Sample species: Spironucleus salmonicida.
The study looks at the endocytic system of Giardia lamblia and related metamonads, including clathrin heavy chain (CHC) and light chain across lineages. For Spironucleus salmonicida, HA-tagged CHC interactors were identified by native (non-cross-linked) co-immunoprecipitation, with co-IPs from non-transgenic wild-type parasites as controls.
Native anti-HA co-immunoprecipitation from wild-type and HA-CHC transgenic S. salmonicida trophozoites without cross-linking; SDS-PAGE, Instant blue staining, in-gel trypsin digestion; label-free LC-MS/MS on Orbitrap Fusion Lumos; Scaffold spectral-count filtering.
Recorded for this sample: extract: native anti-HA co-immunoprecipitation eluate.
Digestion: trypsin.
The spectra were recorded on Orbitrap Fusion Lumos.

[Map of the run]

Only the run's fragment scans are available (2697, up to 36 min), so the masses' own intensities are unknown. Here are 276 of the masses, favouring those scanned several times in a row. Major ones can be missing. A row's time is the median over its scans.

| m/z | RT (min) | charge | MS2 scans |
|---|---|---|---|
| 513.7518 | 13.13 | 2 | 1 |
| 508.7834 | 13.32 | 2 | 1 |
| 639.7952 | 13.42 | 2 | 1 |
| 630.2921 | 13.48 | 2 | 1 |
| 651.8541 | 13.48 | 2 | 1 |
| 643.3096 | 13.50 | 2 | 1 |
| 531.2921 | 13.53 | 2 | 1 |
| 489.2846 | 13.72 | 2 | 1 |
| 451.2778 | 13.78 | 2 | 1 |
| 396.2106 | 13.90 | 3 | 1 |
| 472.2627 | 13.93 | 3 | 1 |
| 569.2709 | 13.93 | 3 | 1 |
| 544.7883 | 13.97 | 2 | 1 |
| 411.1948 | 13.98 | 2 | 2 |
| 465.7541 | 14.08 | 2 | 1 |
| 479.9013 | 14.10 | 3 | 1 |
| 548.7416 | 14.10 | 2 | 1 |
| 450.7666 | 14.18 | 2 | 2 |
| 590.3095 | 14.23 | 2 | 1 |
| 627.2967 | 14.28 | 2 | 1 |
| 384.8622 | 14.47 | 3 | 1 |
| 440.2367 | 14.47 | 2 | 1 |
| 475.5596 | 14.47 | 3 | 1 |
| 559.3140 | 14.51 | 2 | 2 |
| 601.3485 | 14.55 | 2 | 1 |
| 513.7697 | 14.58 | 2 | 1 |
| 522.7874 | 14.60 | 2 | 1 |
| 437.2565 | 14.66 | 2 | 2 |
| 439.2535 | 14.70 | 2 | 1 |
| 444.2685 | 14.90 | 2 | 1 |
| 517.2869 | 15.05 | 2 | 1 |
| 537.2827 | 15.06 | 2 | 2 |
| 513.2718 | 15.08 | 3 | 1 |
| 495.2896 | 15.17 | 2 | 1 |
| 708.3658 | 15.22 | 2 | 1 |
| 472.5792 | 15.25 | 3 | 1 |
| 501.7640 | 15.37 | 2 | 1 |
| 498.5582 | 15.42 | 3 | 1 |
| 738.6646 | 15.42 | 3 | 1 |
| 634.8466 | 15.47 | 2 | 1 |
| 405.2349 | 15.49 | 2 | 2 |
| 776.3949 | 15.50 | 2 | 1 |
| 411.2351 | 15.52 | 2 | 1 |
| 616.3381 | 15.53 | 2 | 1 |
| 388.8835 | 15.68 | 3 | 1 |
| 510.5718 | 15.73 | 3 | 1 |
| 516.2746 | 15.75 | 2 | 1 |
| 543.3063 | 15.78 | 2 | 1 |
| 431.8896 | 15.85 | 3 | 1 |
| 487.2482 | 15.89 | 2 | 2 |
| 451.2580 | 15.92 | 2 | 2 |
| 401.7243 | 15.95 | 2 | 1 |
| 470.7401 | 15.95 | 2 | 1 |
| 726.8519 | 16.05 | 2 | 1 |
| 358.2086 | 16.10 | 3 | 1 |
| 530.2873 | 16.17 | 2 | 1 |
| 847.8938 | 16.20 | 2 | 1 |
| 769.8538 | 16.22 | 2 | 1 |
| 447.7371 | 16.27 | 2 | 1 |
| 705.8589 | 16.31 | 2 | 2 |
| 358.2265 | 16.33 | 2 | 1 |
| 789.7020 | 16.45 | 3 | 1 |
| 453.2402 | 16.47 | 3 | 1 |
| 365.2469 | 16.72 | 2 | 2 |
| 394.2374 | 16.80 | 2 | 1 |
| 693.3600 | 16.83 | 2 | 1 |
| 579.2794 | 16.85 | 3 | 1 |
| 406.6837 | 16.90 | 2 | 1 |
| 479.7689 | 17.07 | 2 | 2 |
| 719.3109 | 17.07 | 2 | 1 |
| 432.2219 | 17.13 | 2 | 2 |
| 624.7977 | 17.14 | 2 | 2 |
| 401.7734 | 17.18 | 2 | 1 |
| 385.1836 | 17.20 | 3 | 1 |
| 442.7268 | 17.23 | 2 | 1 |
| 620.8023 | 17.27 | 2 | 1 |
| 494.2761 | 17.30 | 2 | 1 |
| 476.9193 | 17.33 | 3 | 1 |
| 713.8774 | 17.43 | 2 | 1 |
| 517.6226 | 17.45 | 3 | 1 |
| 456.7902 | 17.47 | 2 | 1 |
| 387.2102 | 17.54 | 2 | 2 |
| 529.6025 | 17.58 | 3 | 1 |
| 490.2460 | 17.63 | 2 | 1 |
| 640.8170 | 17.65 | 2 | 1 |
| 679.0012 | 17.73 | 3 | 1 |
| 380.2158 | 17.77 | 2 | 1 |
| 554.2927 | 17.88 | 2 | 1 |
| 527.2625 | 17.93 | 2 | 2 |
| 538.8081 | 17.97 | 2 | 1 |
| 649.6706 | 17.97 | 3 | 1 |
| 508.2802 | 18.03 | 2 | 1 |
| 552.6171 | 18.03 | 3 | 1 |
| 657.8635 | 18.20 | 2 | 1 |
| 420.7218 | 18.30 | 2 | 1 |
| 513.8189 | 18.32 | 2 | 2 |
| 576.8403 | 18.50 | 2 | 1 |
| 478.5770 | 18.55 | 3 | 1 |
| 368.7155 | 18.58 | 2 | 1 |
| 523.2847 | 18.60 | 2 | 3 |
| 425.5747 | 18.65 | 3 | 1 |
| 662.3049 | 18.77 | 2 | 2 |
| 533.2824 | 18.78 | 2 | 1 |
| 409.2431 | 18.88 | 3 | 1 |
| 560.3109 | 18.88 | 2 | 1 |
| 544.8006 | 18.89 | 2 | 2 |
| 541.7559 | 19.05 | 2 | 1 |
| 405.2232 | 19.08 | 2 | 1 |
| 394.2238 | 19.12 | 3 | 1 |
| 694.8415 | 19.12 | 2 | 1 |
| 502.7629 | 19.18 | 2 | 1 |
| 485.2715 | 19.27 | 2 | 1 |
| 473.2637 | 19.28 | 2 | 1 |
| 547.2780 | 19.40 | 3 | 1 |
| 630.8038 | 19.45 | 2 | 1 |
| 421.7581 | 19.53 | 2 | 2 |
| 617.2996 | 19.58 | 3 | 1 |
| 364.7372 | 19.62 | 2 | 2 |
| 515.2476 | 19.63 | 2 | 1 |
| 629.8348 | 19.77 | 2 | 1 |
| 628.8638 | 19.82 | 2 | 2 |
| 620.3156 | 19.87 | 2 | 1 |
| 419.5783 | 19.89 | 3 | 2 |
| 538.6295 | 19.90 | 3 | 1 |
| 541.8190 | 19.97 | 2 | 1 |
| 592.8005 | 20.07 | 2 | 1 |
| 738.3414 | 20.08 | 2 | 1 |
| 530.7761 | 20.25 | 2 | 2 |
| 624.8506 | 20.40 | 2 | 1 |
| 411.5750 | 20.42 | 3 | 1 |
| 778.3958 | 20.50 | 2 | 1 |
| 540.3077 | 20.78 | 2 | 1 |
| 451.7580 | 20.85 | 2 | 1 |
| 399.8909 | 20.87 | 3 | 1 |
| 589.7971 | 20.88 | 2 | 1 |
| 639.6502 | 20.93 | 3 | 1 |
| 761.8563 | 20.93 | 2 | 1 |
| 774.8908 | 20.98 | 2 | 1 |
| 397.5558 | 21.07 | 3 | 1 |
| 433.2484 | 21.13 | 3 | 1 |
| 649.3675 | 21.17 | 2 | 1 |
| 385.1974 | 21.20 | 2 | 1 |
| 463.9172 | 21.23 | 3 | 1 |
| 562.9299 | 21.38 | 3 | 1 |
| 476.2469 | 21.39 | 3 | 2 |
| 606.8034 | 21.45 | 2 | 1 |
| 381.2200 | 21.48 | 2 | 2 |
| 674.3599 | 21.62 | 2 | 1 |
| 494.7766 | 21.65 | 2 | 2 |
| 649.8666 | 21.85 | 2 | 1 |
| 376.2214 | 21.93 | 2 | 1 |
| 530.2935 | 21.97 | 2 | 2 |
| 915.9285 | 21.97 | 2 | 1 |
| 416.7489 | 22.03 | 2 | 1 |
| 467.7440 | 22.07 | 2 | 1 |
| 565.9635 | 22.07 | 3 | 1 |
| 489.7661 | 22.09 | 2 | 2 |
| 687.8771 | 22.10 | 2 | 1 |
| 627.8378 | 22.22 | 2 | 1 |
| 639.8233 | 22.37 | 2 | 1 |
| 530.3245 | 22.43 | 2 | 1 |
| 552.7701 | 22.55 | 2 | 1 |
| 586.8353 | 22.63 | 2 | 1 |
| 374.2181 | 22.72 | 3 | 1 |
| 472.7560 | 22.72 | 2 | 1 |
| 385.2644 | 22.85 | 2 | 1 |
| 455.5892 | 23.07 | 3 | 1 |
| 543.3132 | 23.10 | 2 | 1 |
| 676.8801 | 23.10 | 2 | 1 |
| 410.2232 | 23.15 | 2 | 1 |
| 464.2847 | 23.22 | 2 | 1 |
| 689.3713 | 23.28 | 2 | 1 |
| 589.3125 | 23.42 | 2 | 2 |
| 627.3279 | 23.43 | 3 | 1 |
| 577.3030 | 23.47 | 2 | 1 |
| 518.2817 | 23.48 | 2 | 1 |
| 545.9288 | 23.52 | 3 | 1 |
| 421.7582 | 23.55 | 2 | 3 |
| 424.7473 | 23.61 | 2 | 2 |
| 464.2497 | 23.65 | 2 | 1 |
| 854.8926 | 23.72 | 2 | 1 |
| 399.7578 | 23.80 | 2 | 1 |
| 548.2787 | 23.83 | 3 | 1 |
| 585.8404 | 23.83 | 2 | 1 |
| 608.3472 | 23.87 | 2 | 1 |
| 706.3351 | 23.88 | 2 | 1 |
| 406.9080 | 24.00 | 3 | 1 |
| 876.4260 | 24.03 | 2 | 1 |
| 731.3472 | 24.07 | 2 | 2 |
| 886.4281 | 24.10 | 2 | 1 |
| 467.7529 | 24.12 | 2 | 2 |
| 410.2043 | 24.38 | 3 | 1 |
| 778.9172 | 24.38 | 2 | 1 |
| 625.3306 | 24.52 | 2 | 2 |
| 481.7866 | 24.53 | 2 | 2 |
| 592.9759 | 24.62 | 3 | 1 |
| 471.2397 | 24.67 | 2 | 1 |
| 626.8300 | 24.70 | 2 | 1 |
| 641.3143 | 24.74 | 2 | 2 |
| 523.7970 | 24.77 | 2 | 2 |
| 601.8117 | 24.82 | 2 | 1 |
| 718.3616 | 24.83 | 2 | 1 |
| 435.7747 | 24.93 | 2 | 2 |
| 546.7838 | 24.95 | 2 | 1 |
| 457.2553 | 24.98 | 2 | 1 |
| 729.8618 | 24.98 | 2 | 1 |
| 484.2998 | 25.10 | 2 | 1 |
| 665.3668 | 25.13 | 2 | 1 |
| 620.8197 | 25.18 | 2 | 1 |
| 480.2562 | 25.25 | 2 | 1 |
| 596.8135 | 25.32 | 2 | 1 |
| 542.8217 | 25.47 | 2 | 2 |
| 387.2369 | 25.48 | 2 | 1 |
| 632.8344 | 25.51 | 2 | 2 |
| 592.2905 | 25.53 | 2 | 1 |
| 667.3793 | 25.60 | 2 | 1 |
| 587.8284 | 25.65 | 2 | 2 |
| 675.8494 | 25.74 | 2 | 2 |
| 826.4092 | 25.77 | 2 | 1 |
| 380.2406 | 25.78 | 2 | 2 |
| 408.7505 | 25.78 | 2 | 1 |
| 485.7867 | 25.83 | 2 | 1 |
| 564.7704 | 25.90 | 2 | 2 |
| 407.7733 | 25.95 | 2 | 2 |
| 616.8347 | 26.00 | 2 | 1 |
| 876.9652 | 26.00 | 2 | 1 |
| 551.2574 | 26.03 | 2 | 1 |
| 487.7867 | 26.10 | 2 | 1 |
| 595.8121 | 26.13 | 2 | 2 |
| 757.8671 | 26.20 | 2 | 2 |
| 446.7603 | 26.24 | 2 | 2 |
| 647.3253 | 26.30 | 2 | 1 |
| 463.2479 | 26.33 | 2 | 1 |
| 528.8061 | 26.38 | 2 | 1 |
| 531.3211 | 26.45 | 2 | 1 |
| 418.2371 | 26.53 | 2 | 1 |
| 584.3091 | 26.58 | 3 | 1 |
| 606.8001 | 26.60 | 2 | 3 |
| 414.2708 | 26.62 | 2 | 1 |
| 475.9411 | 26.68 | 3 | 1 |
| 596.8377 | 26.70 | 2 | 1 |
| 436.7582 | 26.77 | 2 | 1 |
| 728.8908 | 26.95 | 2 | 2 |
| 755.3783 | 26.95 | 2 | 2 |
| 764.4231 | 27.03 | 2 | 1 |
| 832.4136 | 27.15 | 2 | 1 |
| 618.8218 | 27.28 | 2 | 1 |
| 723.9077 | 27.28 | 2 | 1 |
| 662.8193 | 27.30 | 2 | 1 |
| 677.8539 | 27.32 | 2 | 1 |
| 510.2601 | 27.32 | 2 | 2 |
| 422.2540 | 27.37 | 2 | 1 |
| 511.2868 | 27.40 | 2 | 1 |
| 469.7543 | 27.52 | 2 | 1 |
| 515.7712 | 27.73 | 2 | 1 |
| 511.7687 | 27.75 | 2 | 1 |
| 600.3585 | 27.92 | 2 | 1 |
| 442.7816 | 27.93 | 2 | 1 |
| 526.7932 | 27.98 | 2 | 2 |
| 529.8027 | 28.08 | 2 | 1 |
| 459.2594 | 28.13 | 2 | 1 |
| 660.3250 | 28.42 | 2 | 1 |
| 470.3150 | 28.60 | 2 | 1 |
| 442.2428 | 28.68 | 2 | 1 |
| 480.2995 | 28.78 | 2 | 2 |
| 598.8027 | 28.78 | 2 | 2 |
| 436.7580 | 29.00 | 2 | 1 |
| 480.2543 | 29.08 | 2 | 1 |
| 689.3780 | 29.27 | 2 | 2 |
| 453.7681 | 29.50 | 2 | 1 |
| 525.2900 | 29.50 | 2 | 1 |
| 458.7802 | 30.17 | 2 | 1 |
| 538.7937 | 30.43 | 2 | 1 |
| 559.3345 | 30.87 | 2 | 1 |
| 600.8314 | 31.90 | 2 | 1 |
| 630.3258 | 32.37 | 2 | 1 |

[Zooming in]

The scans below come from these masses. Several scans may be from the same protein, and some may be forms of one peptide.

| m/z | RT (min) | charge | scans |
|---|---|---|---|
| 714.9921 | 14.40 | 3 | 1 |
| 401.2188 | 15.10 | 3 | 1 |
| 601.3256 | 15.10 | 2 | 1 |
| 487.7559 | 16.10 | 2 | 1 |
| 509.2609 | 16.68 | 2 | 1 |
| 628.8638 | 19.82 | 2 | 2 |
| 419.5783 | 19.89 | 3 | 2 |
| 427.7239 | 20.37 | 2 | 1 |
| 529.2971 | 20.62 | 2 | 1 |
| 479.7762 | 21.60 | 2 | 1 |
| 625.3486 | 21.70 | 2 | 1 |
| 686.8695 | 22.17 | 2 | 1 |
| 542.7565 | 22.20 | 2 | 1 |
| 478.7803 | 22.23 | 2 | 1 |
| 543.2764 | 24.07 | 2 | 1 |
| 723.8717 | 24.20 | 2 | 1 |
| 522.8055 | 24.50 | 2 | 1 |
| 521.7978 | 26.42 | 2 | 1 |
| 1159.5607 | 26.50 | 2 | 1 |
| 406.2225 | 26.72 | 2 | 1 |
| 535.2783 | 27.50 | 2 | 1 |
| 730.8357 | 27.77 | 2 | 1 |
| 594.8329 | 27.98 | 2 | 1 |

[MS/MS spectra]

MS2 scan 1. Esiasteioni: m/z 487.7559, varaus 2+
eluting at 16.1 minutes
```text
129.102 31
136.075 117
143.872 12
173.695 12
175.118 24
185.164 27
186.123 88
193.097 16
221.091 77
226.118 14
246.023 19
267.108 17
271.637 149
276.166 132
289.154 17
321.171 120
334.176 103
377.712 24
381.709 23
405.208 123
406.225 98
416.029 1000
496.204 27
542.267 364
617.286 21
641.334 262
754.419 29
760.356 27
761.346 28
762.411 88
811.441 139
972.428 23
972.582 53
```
Proposed peptide: YGIVHETR
How sure: 0.99
Fragment assignments: {"175.118": "y1", "276.166": "y2", "405.208": "y3", "542.267": "y4", "271.637": "y4^2", "641.334": "y5", "321.171": "y5^2", "754.419": "y6", "377.712": "y6^2", "811.441": "y7", "406.225": "y7^2", "221.091": "b2", "334.176": "b3", "193.097": "a2", "267.108": "HE internal", "136.075": "Imm-Y"}

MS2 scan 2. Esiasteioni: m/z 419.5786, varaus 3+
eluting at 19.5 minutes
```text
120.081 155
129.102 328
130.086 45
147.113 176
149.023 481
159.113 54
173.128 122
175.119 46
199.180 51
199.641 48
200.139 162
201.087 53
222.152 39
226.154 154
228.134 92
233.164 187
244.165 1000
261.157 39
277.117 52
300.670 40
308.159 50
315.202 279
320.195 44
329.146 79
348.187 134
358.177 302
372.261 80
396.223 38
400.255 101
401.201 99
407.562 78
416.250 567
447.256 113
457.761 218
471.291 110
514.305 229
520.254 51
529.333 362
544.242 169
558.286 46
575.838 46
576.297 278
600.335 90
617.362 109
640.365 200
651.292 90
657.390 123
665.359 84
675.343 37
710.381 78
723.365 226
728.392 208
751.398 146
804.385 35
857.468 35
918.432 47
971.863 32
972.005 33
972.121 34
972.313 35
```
Proposed peptide: AKSIAEQITAPK
How sure: 0.99
Fragment assignments: {"147.113": "y1", "244.165": "y2", "315.202": "y3", "416.250": "y4", "529.333": "y5", "657.390": "y6", "857.468": "y8", "200.139": "b2", "400.255": "b4", "471.291": "b5", "600.335": "b6", "300.670": "b6^2", "728.392": "b7", "129.102": "y1-H2O", "130.086": "y1-NH3", "226.154": "y2-H2O", "640.365": "y6-NH3", "320.195": "y6-H2O^2", "710.381": "b7-H2O", "372.261": "a4", "201.087": "AE internal", "329.146": "AEQ internal", "401.201": "SIAE internal"}
Probable second peptide in the scan: IFEVSNK (2+, m/z 418.73): b2 261.157, y3 348.187, y4 447.256, b5 576.297, y6 723.365

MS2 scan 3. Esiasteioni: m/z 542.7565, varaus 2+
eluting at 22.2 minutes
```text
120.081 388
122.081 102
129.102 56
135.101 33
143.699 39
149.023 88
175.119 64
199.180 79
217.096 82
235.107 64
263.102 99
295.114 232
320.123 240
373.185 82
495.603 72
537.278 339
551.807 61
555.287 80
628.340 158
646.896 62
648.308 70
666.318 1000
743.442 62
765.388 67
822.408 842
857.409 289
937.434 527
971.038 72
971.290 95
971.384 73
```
Proposed peptide: FDGVESQFR
How sure: 0.99
Fragment assignments: {"175.119": "y1", "537.278": "y4", "666.318": "y5", "765.388": "y6", "822.408": "y7", "937.434": "y8", "263.102": "b2", "320.123": "b3", "648.308": "y5-H2O", "235.107": "a2", "120.081": "Imm-F"}

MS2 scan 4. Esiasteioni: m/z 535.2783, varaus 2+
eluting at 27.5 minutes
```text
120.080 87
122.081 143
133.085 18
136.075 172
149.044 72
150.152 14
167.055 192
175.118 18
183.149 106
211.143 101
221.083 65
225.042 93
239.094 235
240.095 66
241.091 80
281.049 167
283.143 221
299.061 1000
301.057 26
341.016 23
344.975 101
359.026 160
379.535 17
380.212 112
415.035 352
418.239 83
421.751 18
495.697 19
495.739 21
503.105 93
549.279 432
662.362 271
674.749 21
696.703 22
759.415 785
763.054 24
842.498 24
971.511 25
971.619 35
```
Proposed peptide: FYPLMTAAR
How sure: 0.99
Fragment assignments: {"175.118": "y1", "418.239": "y4", "549.279": "y5", "662.362": "y6", "759.415": "y7", "380.212": "y7^2", "283.143": "a2", "120.080": "Imm-F", "136.075": "Imm-Y"}

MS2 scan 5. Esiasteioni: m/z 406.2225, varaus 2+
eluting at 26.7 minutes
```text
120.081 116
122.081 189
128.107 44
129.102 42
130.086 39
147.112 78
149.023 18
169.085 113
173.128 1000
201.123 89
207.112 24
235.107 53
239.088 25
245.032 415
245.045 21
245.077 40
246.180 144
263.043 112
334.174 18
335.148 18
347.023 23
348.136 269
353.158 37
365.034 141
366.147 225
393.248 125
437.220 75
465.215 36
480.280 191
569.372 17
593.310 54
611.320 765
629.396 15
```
Proposed peptide: SIMSFVK
How sure: 0.99
Fragment assignments: {"147.112": "y1", "246.180": "y2", "393.248": "y3", "480.280": "y4", "611.320": "y5", "201.123": "b2", "129.102": "y1-H2O", "130.086": "y1-NH3", "593.310": "y5-H2O", "173.128": "a2", "207.112": "SF-CO internal", "235.107": "SF internal", "334.174": "SFV internal", "348.136": "MSF-H2O internal", "366.147": "MSF internal", "465.215": "MSFV internal", "120.081": "Imm-F"}

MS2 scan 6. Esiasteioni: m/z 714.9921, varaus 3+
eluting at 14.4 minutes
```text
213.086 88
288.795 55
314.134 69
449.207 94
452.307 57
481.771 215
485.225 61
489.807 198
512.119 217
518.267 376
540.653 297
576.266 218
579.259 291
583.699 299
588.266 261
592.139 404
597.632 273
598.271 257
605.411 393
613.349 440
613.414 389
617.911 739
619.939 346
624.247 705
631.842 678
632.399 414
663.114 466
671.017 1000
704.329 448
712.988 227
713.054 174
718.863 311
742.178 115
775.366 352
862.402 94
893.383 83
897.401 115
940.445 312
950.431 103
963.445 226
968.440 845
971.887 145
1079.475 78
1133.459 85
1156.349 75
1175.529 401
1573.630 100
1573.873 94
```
Proposed peptide: EEERAPQGAPDTSAADTQNR
How sure: 0.90
Fragment assignments: {"518.267": "y4", "704.329": "y6", "775.366": "y7", "862.402": "y8", "963.445": "y9", "1175.529": "y11", "588.266": "y11^2", "897.401": "b8", "449.207": "b8^2", "968.440": "b9", "579.259": "y11-H2O^2", "950.431": "b9-H2O", "940.445": "a9", "314.134": "PDT internal"}

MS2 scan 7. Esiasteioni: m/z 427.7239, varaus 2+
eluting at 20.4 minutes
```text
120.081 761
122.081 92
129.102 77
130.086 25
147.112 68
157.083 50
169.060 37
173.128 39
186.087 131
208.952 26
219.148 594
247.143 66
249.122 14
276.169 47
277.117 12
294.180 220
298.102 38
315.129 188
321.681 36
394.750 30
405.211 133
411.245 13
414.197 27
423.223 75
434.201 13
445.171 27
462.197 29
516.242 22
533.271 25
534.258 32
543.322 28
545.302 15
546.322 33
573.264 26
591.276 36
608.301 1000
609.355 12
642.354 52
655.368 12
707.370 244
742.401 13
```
Proposed peptide: FVGQEFK
How sure: 0.99
Fragment assignments: {"147.112": "y1", "294.180": "y2", "423.223": "y3", "608.301": "y5", "707.370": "y6", "247.143": "b2", "129.102": "y1-H2O", "130.086": "y1-NH3", "405.211": "y3-H2O", "533.271": "y4-H2O", "534.258": "y4-NH3", "591.276": "y5-NH3", "219.148": "a2", "276.169": "a3", "186.087": "GQ internal", "249.122": "EF-CO internal", "277.117": "EF internal", "315.129": "GQE internal", "414.197": "VGQE internal", "462.197": "GQEF internal", "120.081": "Imm-F"}

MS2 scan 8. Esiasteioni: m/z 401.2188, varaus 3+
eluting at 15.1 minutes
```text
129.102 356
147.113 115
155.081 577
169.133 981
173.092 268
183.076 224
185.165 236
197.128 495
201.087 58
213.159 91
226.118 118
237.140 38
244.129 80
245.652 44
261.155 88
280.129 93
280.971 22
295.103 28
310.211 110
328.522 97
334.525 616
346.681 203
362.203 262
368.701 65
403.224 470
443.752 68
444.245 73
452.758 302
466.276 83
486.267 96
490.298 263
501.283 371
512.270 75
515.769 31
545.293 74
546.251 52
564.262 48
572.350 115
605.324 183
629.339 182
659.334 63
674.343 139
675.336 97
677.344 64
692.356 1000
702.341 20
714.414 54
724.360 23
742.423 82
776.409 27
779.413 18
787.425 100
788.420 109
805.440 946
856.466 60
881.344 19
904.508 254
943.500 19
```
Proposed peptide: EAPVLSDKTNK
How sure: 0.99
Fragment assignments: {"147.113": "y1", "261.155": "y2", "362.203": "y3", "490.298": "y4", "245.652": "y4^2", "605.324": "y5", "692.356": "y6", "346.681": "y6^2", "805.440": "y7", "403.224": "y7^2", "904.508": "y8", "452.758": "y8^2", "501.283": "y9^2", "334.525": "y9^3", "201.087": "b2", "129.102": "y1-H2O", "244.129": "y2-NH3", "237.140": "y4-NH3^2", "674.343": "y6-H2O", "675.336": "y6-NH3", "787.425": "y7-H2O", "788.420": "y7-NH3", "443.752": "y8-H2O^2", "444.245": "y8-NH3^2", "183.076": "b2-H2O", "280.129": "b3-H2O", "173.092": "a2", "169.133": "PV-CO internal", "185.165": "VL-CO internal", "197.128": "PV internal", "213.159": "VL internal", "310.211": "PVL internal", "512.270": "PVLSD internal"}
Probable second peptide in the scan: ATSSNIYYRK (3+, m/z 401.54): y3 466.276, y4 629.339, y5 742.423, y6 856.466, y7 943.500

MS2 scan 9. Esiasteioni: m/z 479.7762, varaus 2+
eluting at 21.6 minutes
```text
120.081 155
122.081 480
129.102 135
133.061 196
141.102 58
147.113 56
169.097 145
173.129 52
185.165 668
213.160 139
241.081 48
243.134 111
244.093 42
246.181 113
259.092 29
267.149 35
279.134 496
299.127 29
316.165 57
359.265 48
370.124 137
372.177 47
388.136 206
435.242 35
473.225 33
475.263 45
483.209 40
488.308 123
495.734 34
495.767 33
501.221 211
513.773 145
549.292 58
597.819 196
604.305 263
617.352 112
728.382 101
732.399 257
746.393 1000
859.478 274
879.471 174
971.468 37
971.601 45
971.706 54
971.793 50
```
Proposed peptide: VIEEELVK
How sure: 0.99
Fragment assignments: {"147.113": "y1", "246.181": "y2", "359.265": "y3", "488.308": "y4", "617.352": "y5", "746.393": "y6", "859.478": "y7", "213.160": "b2", "129.102": "y1-H2O", "728.382": "y6-H2O", "185.165": "a2", "370.124": "EEE-H2O internal", "372.177": "IEE internal", "388.136": "EEE internal", "501.221": "IEEE internal"}

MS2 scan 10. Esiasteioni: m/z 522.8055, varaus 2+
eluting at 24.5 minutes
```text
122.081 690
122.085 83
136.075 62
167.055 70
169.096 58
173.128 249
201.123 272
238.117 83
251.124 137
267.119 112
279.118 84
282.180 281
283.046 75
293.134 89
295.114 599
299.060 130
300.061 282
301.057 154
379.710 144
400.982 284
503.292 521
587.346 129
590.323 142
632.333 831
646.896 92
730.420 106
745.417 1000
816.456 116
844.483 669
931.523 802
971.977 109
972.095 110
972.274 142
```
Proposed peptide: ISVLESQLR
How sure: 0.99
Fragment assignments: {"503.292": "y4", "632.333": "y5", "745.417": "y6", "844.483": "y7", "931.523": "y8", "201.123": "b2", "282.180": "b3-H2O", "173.128": "a2"}

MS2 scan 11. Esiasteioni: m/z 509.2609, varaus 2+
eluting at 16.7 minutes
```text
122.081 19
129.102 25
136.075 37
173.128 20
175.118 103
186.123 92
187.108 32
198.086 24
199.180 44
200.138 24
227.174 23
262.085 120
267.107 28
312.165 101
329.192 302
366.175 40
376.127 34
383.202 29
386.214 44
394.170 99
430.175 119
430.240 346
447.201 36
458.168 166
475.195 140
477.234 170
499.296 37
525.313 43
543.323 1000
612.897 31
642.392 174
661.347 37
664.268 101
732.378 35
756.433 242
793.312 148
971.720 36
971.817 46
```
Proposed peptide: GGM(+15.99)NVITPGR
How sure: 0.99
Fragment assignments: {"175.118": "y1", "329.192": "y3", "430.240": "y4", "543.323": "y5", "642.392": "y6", "756.433": "y7", "262.085": "b3", "376.127": "b4", "475.195": "b5", "312.165": "y3-NH3", "525.313": "y5-H2O", "198.086": "b3-CH4SO", "458.168": "b5-NH3", "447.201": "a5"}

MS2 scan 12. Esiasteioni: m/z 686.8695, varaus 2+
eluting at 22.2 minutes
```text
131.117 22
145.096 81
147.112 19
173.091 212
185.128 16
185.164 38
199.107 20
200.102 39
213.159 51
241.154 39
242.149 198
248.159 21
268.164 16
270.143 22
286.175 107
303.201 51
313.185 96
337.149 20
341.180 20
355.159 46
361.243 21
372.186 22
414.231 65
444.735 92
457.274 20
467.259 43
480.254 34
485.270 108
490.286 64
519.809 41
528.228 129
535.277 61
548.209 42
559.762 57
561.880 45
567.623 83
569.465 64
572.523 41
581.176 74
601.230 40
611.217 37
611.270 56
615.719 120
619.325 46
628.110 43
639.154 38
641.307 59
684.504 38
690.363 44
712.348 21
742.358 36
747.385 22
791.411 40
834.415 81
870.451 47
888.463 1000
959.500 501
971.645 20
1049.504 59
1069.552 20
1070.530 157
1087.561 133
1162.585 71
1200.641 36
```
Proposed peptide: TALQAPTAEEITK
How sure: 0.99
Fragment assignments: {"147.112": "y1", "248.159": "y2", "361.243": "y3", "490.286": "y4", "619.325": "y5", "690.363": "y6", "791.411": "y7", "888.463": "y8", "444.735": "y8^2", "959.500": "y9", "480.254": "y9^2", "1087.561": "y10", "1200.641": "y11", "173.091": "b2", "286.175": "b3", "414.231": "b4", "485.270": "b5", "870.451": "y8-H2O", "1069.552": "y10-H2O", "1070.530": "y10-NH3", "535.277": "y10-H2O^2", "268.164": "b3-H2O", "467.259": "b5-H2O", "145.096": "a2", "457.274": "a5", "185.128": "AL internal", "199.107": "PT internal", "200.102": "QA internal", "242.149": "LQ internal", "270.143": "APT internal", "313.185": "ALQ internal", "341.180": "APTA internal", "528.228": "PTAEE internal", "641.307": "PTAEEI internal"}

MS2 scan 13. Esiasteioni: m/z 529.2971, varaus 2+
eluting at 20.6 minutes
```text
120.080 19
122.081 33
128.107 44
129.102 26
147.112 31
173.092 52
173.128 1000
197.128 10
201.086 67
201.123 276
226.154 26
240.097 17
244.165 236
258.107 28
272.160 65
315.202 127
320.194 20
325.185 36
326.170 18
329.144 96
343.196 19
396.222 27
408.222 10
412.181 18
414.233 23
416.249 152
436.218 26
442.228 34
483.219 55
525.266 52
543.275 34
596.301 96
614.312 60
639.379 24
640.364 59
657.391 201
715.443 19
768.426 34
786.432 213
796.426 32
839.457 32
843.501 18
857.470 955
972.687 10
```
Relative to scan 2, this peptide measures about 199.13 Da lighter. Shared peaks include that scan's y1, y2, y3, y4, y6 and y8. Moved by the same mass: that scan's b4 to 201.123 (b2 here), b5 to 272.160 (b3 here).
Proposed peptide: SIAEQITAPK
How sure: 0.99
Fragment assignments: {"147.112": "y1", "244.165": "y2", "315.202": "y3", "416.249": "y4", "657.391": "y6", "786.432": "y7", "857.470": "y8", "201.123": "b2", "272.160": "b3", "129.102": "y1-H2O", "226.154": "y2-H2O", "639.379": "y6-H2O", "640.364": "y6-NH3", "320.194": "y6-H2O^2", "768.426": "y7-H2O", "839.457": "y8-H2O", "173.128": "a2", "173.092": "TA internal", "201.086": "AE internal", "240.097": "EQ-H2O internal", "258.107": "EQ internal", "325.185": "QIT-H2O internal", "329.144": "AEQ internal", "343.196": "QIT internal", "414.233": "QITA internal", "442.228": "IAEQ internal"}

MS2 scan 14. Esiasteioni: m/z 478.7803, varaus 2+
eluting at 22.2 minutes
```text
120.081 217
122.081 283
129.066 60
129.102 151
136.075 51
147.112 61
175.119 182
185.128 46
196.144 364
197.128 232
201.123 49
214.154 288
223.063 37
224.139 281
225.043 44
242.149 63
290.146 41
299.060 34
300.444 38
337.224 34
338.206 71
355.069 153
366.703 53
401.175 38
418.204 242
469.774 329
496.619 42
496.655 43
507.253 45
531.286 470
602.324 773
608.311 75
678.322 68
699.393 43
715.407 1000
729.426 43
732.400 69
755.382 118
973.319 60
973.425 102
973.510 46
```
Proposed peptide: QIIALQDR
How sure: 0.99
Fragment assignments: {"175.119": "y1", "290.146": "y2", "418.204": "y3", "531.286": "y4", "602.324": "y5", "715.407": "y6", "242.149": "b2", "401.175": "y3-NH3", "224.139": "b2-H2O", "337.224": "b3-H2O", "338.206": "b3-NH3", "214.154": "a2", "469.774": "precursor-H2O^2", "185.128": "IA internal"}

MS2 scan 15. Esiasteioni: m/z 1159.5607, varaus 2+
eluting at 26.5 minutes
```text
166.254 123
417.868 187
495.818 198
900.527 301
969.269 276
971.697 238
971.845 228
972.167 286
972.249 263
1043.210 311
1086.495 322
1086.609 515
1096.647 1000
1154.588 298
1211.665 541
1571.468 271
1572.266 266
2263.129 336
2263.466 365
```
Proposed peptide: ATDSENTSDSVDPVALTAQQIR
How sure: 0.60
Fragment assignments: {"900.527": "y8", "1096.647": "y10", "1211.665": "y11"}

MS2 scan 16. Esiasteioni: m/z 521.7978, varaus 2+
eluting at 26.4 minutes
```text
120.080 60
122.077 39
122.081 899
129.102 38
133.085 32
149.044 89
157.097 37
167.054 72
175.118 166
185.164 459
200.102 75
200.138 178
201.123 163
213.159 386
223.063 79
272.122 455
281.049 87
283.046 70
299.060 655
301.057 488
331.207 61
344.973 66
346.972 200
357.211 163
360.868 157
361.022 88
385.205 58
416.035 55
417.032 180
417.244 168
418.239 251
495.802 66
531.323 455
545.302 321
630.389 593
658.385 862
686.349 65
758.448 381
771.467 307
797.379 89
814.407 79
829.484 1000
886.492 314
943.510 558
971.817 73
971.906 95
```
Proposed peptide: VGDILQLER
How sure: 0.99
Fragment assignments: {"175.118": "y1", "417.244": "y3", "545.302": "y4", "658.385": "y5", "771.467": "y6", "886.492": "y7", "943.510": "y8", "157.097": "b2", "272.122": "b3", "385.205": "b4", "129.102": "a2", "357.211": "a4"}
Probable second peptide in the scan: VLAQVLSGVR (2+, m/z 521.32): b2 213.159, y3 331.207, y4 418.239, y5 531.323, y6 630.389, y7 758.448, y8 829.484

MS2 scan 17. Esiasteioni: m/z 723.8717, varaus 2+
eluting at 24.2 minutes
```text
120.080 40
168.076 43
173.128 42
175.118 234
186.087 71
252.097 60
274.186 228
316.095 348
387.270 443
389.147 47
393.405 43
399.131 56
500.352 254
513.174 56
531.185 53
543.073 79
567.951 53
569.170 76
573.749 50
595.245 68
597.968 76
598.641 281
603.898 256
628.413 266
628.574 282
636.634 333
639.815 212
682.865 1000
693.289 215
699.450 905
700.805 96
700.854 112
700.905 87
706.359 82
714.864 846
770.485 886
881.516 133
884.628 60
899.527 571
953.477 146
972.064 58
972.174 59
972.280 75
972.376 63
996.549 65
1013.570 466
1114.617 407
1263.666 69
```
Proposed peptide: QGM(+15.99)TNEAAQLLVR
How sure: 0.99
Fragment assignments: {"175.118": "y1", "274.186": "y2", "387.270": "y3", "500.352": "y4", "628.413": "y5", "699.450": "y6", "770.485": "y7", "899.527": "y8", "1013.570": "y9", "1114.617": "y10", "186.087": "b2", "881.516": "y8-H2O", "996.549": "y9-NH3", "168.076": "b2-H2O", "316.095": "b3-NH3", "531.185": "b5-NH3", "714.864": "precursor-H2O^2"}

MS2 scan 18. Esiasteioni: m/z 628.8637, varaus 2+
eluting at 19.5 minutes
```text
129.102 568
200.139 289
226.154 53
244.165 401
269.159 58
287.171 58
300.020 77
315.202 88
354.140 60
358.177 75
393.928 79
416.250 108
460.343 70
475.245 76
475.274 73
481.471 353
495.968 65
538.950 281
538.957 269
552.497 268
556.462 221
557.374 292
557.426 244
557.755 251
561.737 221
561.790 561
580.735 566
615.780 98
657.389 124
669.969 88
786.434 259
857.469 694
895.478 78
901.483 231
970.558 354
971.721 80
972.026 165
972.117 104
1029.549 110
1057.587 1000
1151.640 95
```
Same neutral mass as scan 2, at another charge and at about the same time. Recurring here: scan 2's b2, y2, y3, y4, y6 and y8.
Proposed peptide: AKSIAEQITAPK
How sure: 0.99
Fragment assignments: {"244.165": "y2", "315.202": "y3", "416.250": "y4", "657.389": "y6", "786.434": "y7", "857.469": "y8", "970.558": "y9", "1057.587": "y10", "200.139": "b2", "287.171": "b3", "129.102": "y1-H2O", "226.154": "y2-H2O", "269.159": "b3-H2O"}

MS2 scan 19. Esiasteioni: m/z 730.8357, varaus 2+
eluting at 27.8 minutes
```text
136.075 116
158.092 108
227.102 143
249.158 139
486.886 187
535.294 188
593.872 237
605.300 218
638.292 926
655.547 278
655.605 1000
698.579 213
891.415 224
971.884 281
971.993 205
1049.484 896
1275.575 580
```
Proposed peptide: NAPEGTFFYMQR
How sure: 0.90
Fragment assignments: {"891.415": "y6", "1049.484": "y8", "1275.575": "y10", "638.292": "y10^2", "158.092": "a2", "227.102": "PE internal", "136.075": "Imm-Y"}

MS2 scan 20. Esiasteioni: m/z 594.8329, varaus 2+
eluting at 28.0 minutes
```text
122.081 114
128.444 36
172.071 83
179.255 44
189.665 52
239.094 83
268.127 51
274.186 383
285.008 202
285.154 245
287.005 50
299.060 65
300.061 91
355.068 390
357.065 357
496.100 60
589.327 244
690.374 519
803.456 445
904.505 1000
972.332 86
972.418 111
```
Proposed peptide: NGLTLTSLDVR
How sure: 0.99
Fragment assignments: {"274.186": "y2", "589.327": "y5", "690.374": "y6", "803.456": "y7", "904.505": "y8", "172.071": "b2", "285.154": "b3", "268.127": "b3-NH3"}

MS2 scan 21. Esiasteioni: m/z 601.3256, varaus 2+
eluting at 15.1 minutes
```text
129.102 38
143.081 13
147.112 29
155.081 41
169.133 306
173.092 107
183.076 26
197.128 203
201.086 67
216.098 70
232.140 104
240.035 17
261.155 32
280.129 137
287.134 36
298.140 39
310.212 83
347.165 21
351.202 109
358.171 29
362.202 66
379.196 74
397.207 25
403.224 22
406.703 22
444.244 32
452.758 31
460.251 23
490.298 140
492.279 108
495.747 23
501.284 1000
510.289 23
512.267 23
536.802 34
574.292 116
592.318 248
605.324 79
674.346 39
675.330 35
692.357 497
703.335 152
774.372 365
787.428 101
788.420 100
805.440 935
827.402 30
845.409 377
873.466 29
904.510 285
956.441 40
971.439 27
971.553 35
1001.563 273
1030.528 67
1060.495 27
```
Same neutral mass as scan 8, in a different charge state and at about the same time. The peaks in common include scan 8's y4, y5, y6, y7, y7^2, y8, y8^2 and y9^2.
Proposed peptide: EAPVLSDKTNK
How sure: 0.99
Fragment assignments: {"147.112": "y1", "261.155": "y2", "362.202": "y3", "490.298": "y4", "605.324": "y5", "692.357": "y6", "805.440": "y7", "403.224": "y7^2", "904.510": "y8", "452.758": "y8^2", "1001.563": "y9", "501.284": "y9^2", "536.802": "y10^2", "201.086": "b2", "298.140": "b3", "397.207": "b4", "510.289": "b5", "129.102": "y1-H2O", "674.346": "y6-H2O", "675.330": "y6-NH3", "787.428": "y7-H2O", "788.420": "y7-NH3", "444.244": "y8-NH3^2", "183.076": "b2-H2O", "280.129": "b3-H2O", "379.196": "b4-H2O", "492.279": "b5-H2O", "173.092": "a2", "592.318": "precursor-H2O^2", "169.133": "PV-CO internal", "197.128": "PV internal", "216.098": "TN internal", "310.212": "PVL internal", "512.267": "PVLSD internal"}

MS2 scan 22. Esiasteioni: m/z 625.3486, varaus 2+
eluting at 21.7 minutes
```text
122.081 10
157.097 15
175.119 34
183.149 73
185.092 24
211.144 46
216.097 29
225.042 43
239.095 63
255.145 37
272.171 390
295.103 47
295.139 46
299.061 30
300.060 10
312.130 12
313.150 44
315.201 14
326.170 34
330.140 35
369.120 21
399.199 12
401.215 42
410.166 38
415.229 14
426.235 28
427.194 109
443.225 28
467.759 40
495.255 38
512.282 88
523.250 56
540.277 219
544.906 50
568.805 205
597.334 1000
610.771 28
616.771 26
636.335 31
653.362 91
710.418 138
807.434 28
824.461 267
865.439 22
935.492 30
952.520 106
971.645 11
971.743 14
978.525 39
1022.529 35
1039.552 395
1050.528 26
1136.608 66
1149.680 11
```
Proposed peptide: LPSQNIPVEPR
How sure: 0.99
Fragment assignments: {"175.119": "y1", "272.171": "y2", "401.215": "y3", "597.334": "y5", "710.418": "y6", "824.461": "y7", "952.520": "y8", "1039.552": "y9", "1136.608": "y10", "568.805": "y10^2", "211.144": "b2", "426.235": "b4", "540.277": "b5", "653.362": "b6", "978.525": "b9", "255.145": "y2-NH3", "807.434": "y7-NH3", "935.492": "y8-NH3", "467.759": "y8-H2O^2", "1022.529": "y9-NH3", "523.250": "b5-NH3", "636.335": "b6-NH3", "183.149": "a2", "512.282": "a5", "157.097": "PS-CO internal", "185.092": "PS internal", "216.097": "SQ internal", "295.139": "PSQ-H2O internal", "312.130": "SQN-H2O internal", "313.150": "PSQ internal", "326.170": "PVE internal", "330.140": "SQN internal", "427.194": "PSQN internal", "443.225": "SQNI internal"}

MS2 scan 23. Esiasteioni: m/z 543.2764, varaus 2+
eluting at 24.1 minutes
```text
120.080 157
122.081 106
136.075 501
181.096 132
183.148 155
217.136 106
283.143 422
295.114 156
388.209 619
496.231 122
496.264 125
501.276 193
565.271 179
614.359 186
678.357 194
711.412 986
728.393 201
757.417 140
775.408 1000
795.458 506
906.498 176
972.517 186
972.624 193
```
Against scan 4, this peptide measures about 16.00 Da heavier. Moved by the same mass, divided by the ion's charge: that scan's y5 to 565.271, y6 to 678.357, y7 to 775.408, y7^2 to 388.209.
Proposed peptide: FYPLM(+15.99)TAAR
How sure: 0.90
Fragment assignments: {"565.271": "y5", "283.143": "y5^2", "678.357": "y6", "775.408": "y7", "388.209": "y7^2", "501.276": "y5-CH4SO", "614.359": "y6-CH4SO", "711.412": "y7-CH4SO", "120.080": "Imm-F", "136.075": "Imm-Y"}

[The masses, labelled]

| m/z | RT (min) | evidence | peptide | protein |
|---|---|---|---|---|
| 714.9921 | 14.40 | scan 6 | EEERAPQGAPDTSAADTQNR | Reverse transcriptase (RNA-dependent DNA polymerase) (A0A9P8RZW7) |
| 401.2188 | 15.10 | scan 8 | EAPVLSDKTNK | Reverse transcriptase (RNA-dependent DNA polymerase) (A0A9P8RZW7) |
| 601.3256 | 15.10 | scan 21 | EAPVLSDKTNK | Reverse transcriptase (RNA-dependent DNA polymerase) (A0A9P8RZW7) |
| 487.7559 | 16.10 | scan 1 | YGIVHETR | Reverse transcriptase (RNA-dependent DNA polymerase) (A0A9P8RZW7) |
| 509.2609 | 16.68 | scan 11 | GGM(+15.99)NVITPGR | Reverse transcriptase (RNA-dependent DNA polymerase) (A0A9P8RZW7) |
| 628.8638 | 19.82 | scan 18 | AKSIAEQITAPK | Reverse transcriptase (RNA-dependent DNA polymerase) (A0A9P8RZW7) |
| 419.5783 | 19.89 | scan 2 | AKSIAEQITAPK | Reverse transcriptase (RNA-dependent DNA polymerase) (A0A9P8RZW7) |
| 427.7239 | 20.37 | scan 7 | FVGQEFK | Reverse transcriptase (RNA-dependent DNA polymerase) (A0A9P8RZW7) |
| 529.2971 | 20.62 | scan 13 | SIAEQITAPK | Reverse transcriptase (RNA-dependent DNA polymerase) (A0A9P8RZW7) |
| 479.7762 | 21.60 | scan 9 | VIEEELVK | Reverse transcriptase (RNA-dependent DNA polymerase) (A0A9P8RZW7) |
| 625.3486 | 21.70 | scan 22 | LPSQNIPVEPR | Reverse transcriptase (RNA-dependent DNA polymerase) (A0A9P8RZW7) |
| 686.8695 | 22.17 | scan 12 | TALQAPTAEEITK | Reverse transcriptase (RNA-dependent DNA polymerase) (A0A9P8RZW7) |
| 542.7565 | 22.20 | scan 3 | FDGVESQFR | glutamate--tRNA ligase (V6LYG6) |
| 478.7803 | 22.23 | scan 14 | QIIALQDR | Reverse transcriptase (RNA-dependent DNA polymerase) (A0A9P8RZW7) |
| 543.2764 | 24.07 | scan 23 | FYPLM(+15.99)TAAR | Reverse transcriptase (RNA-dependent DNA polymerase) (A0A9P8RZW7) |
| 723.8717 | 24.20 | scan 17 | QGM(+15.99)TNEAAQLLVR | Reverse transcriptase (RNA-dependent DNA polymerase) (A0A9P8RZW7) |
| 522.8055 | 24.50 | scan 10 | ISVLESQLR | Dynein heavy chain (V6LR57) |
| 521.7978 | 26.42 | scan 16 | VGDILQLER | glutamate--tRNA ligase (V6LYG6) |
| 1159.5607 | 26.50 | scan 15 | ATDSENTSDSVDPVALTAQQIR (uncertain) | Reverse transcriptase (RNA-dependent DNA polymerase) (A0A9P8RZW7), if the peptide is right |
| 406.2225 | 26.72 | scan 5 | SIMSFVK | Reverse transcriptase (RNA-dependent DNA polymerase) (A0A9P8RZW7) |
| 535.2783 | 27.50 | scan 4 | FYPLMTAAR | Reverse transcriptase (RNA-dependent DNA polymerase) (A0A9P8RZW7) |
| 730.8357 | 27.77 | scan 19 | NAPEGTFFYMQR | Dynein heavy chain (V6LR57) |
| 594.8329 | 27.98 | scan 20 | NGLTLTSLDVR | Reverse transcriptase (RNA-dependent DNA polymerase) (A0A9P8RZW7) |

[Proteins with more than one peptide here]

- Scans 1, 2, 4, 5, 6, 7, 8, 9, 11, 12, 13, 14, 17, 18, 20, 21, 22 and 23: 15 peptides of Reverse transcriptase (RNA-dependent DNA polymerase) (SS50377_23221, A0A9P8RZW7). These scans cover residues 99-116, 119-138, 229-239, 250-257, 363-375, 399-410, 538-550, 671-681, 691-698, 804-810, 901-919 and 1142-1149 of its 1186 residues. Scan 15 may belong here too.
- Scans 3 and 16: 2 peptides of glutamate--tRNA ligase (SS50377_11077, V6LYG6). These scans cover residues 267-275 and 617-625 of its 661 residues.
- Scans 10 and 19: 2 peptides of Dynein heavy chain (SS50377_13758, V6LR57). These scans cover residues 102-113 and 1450-1458 of its 4884 residues.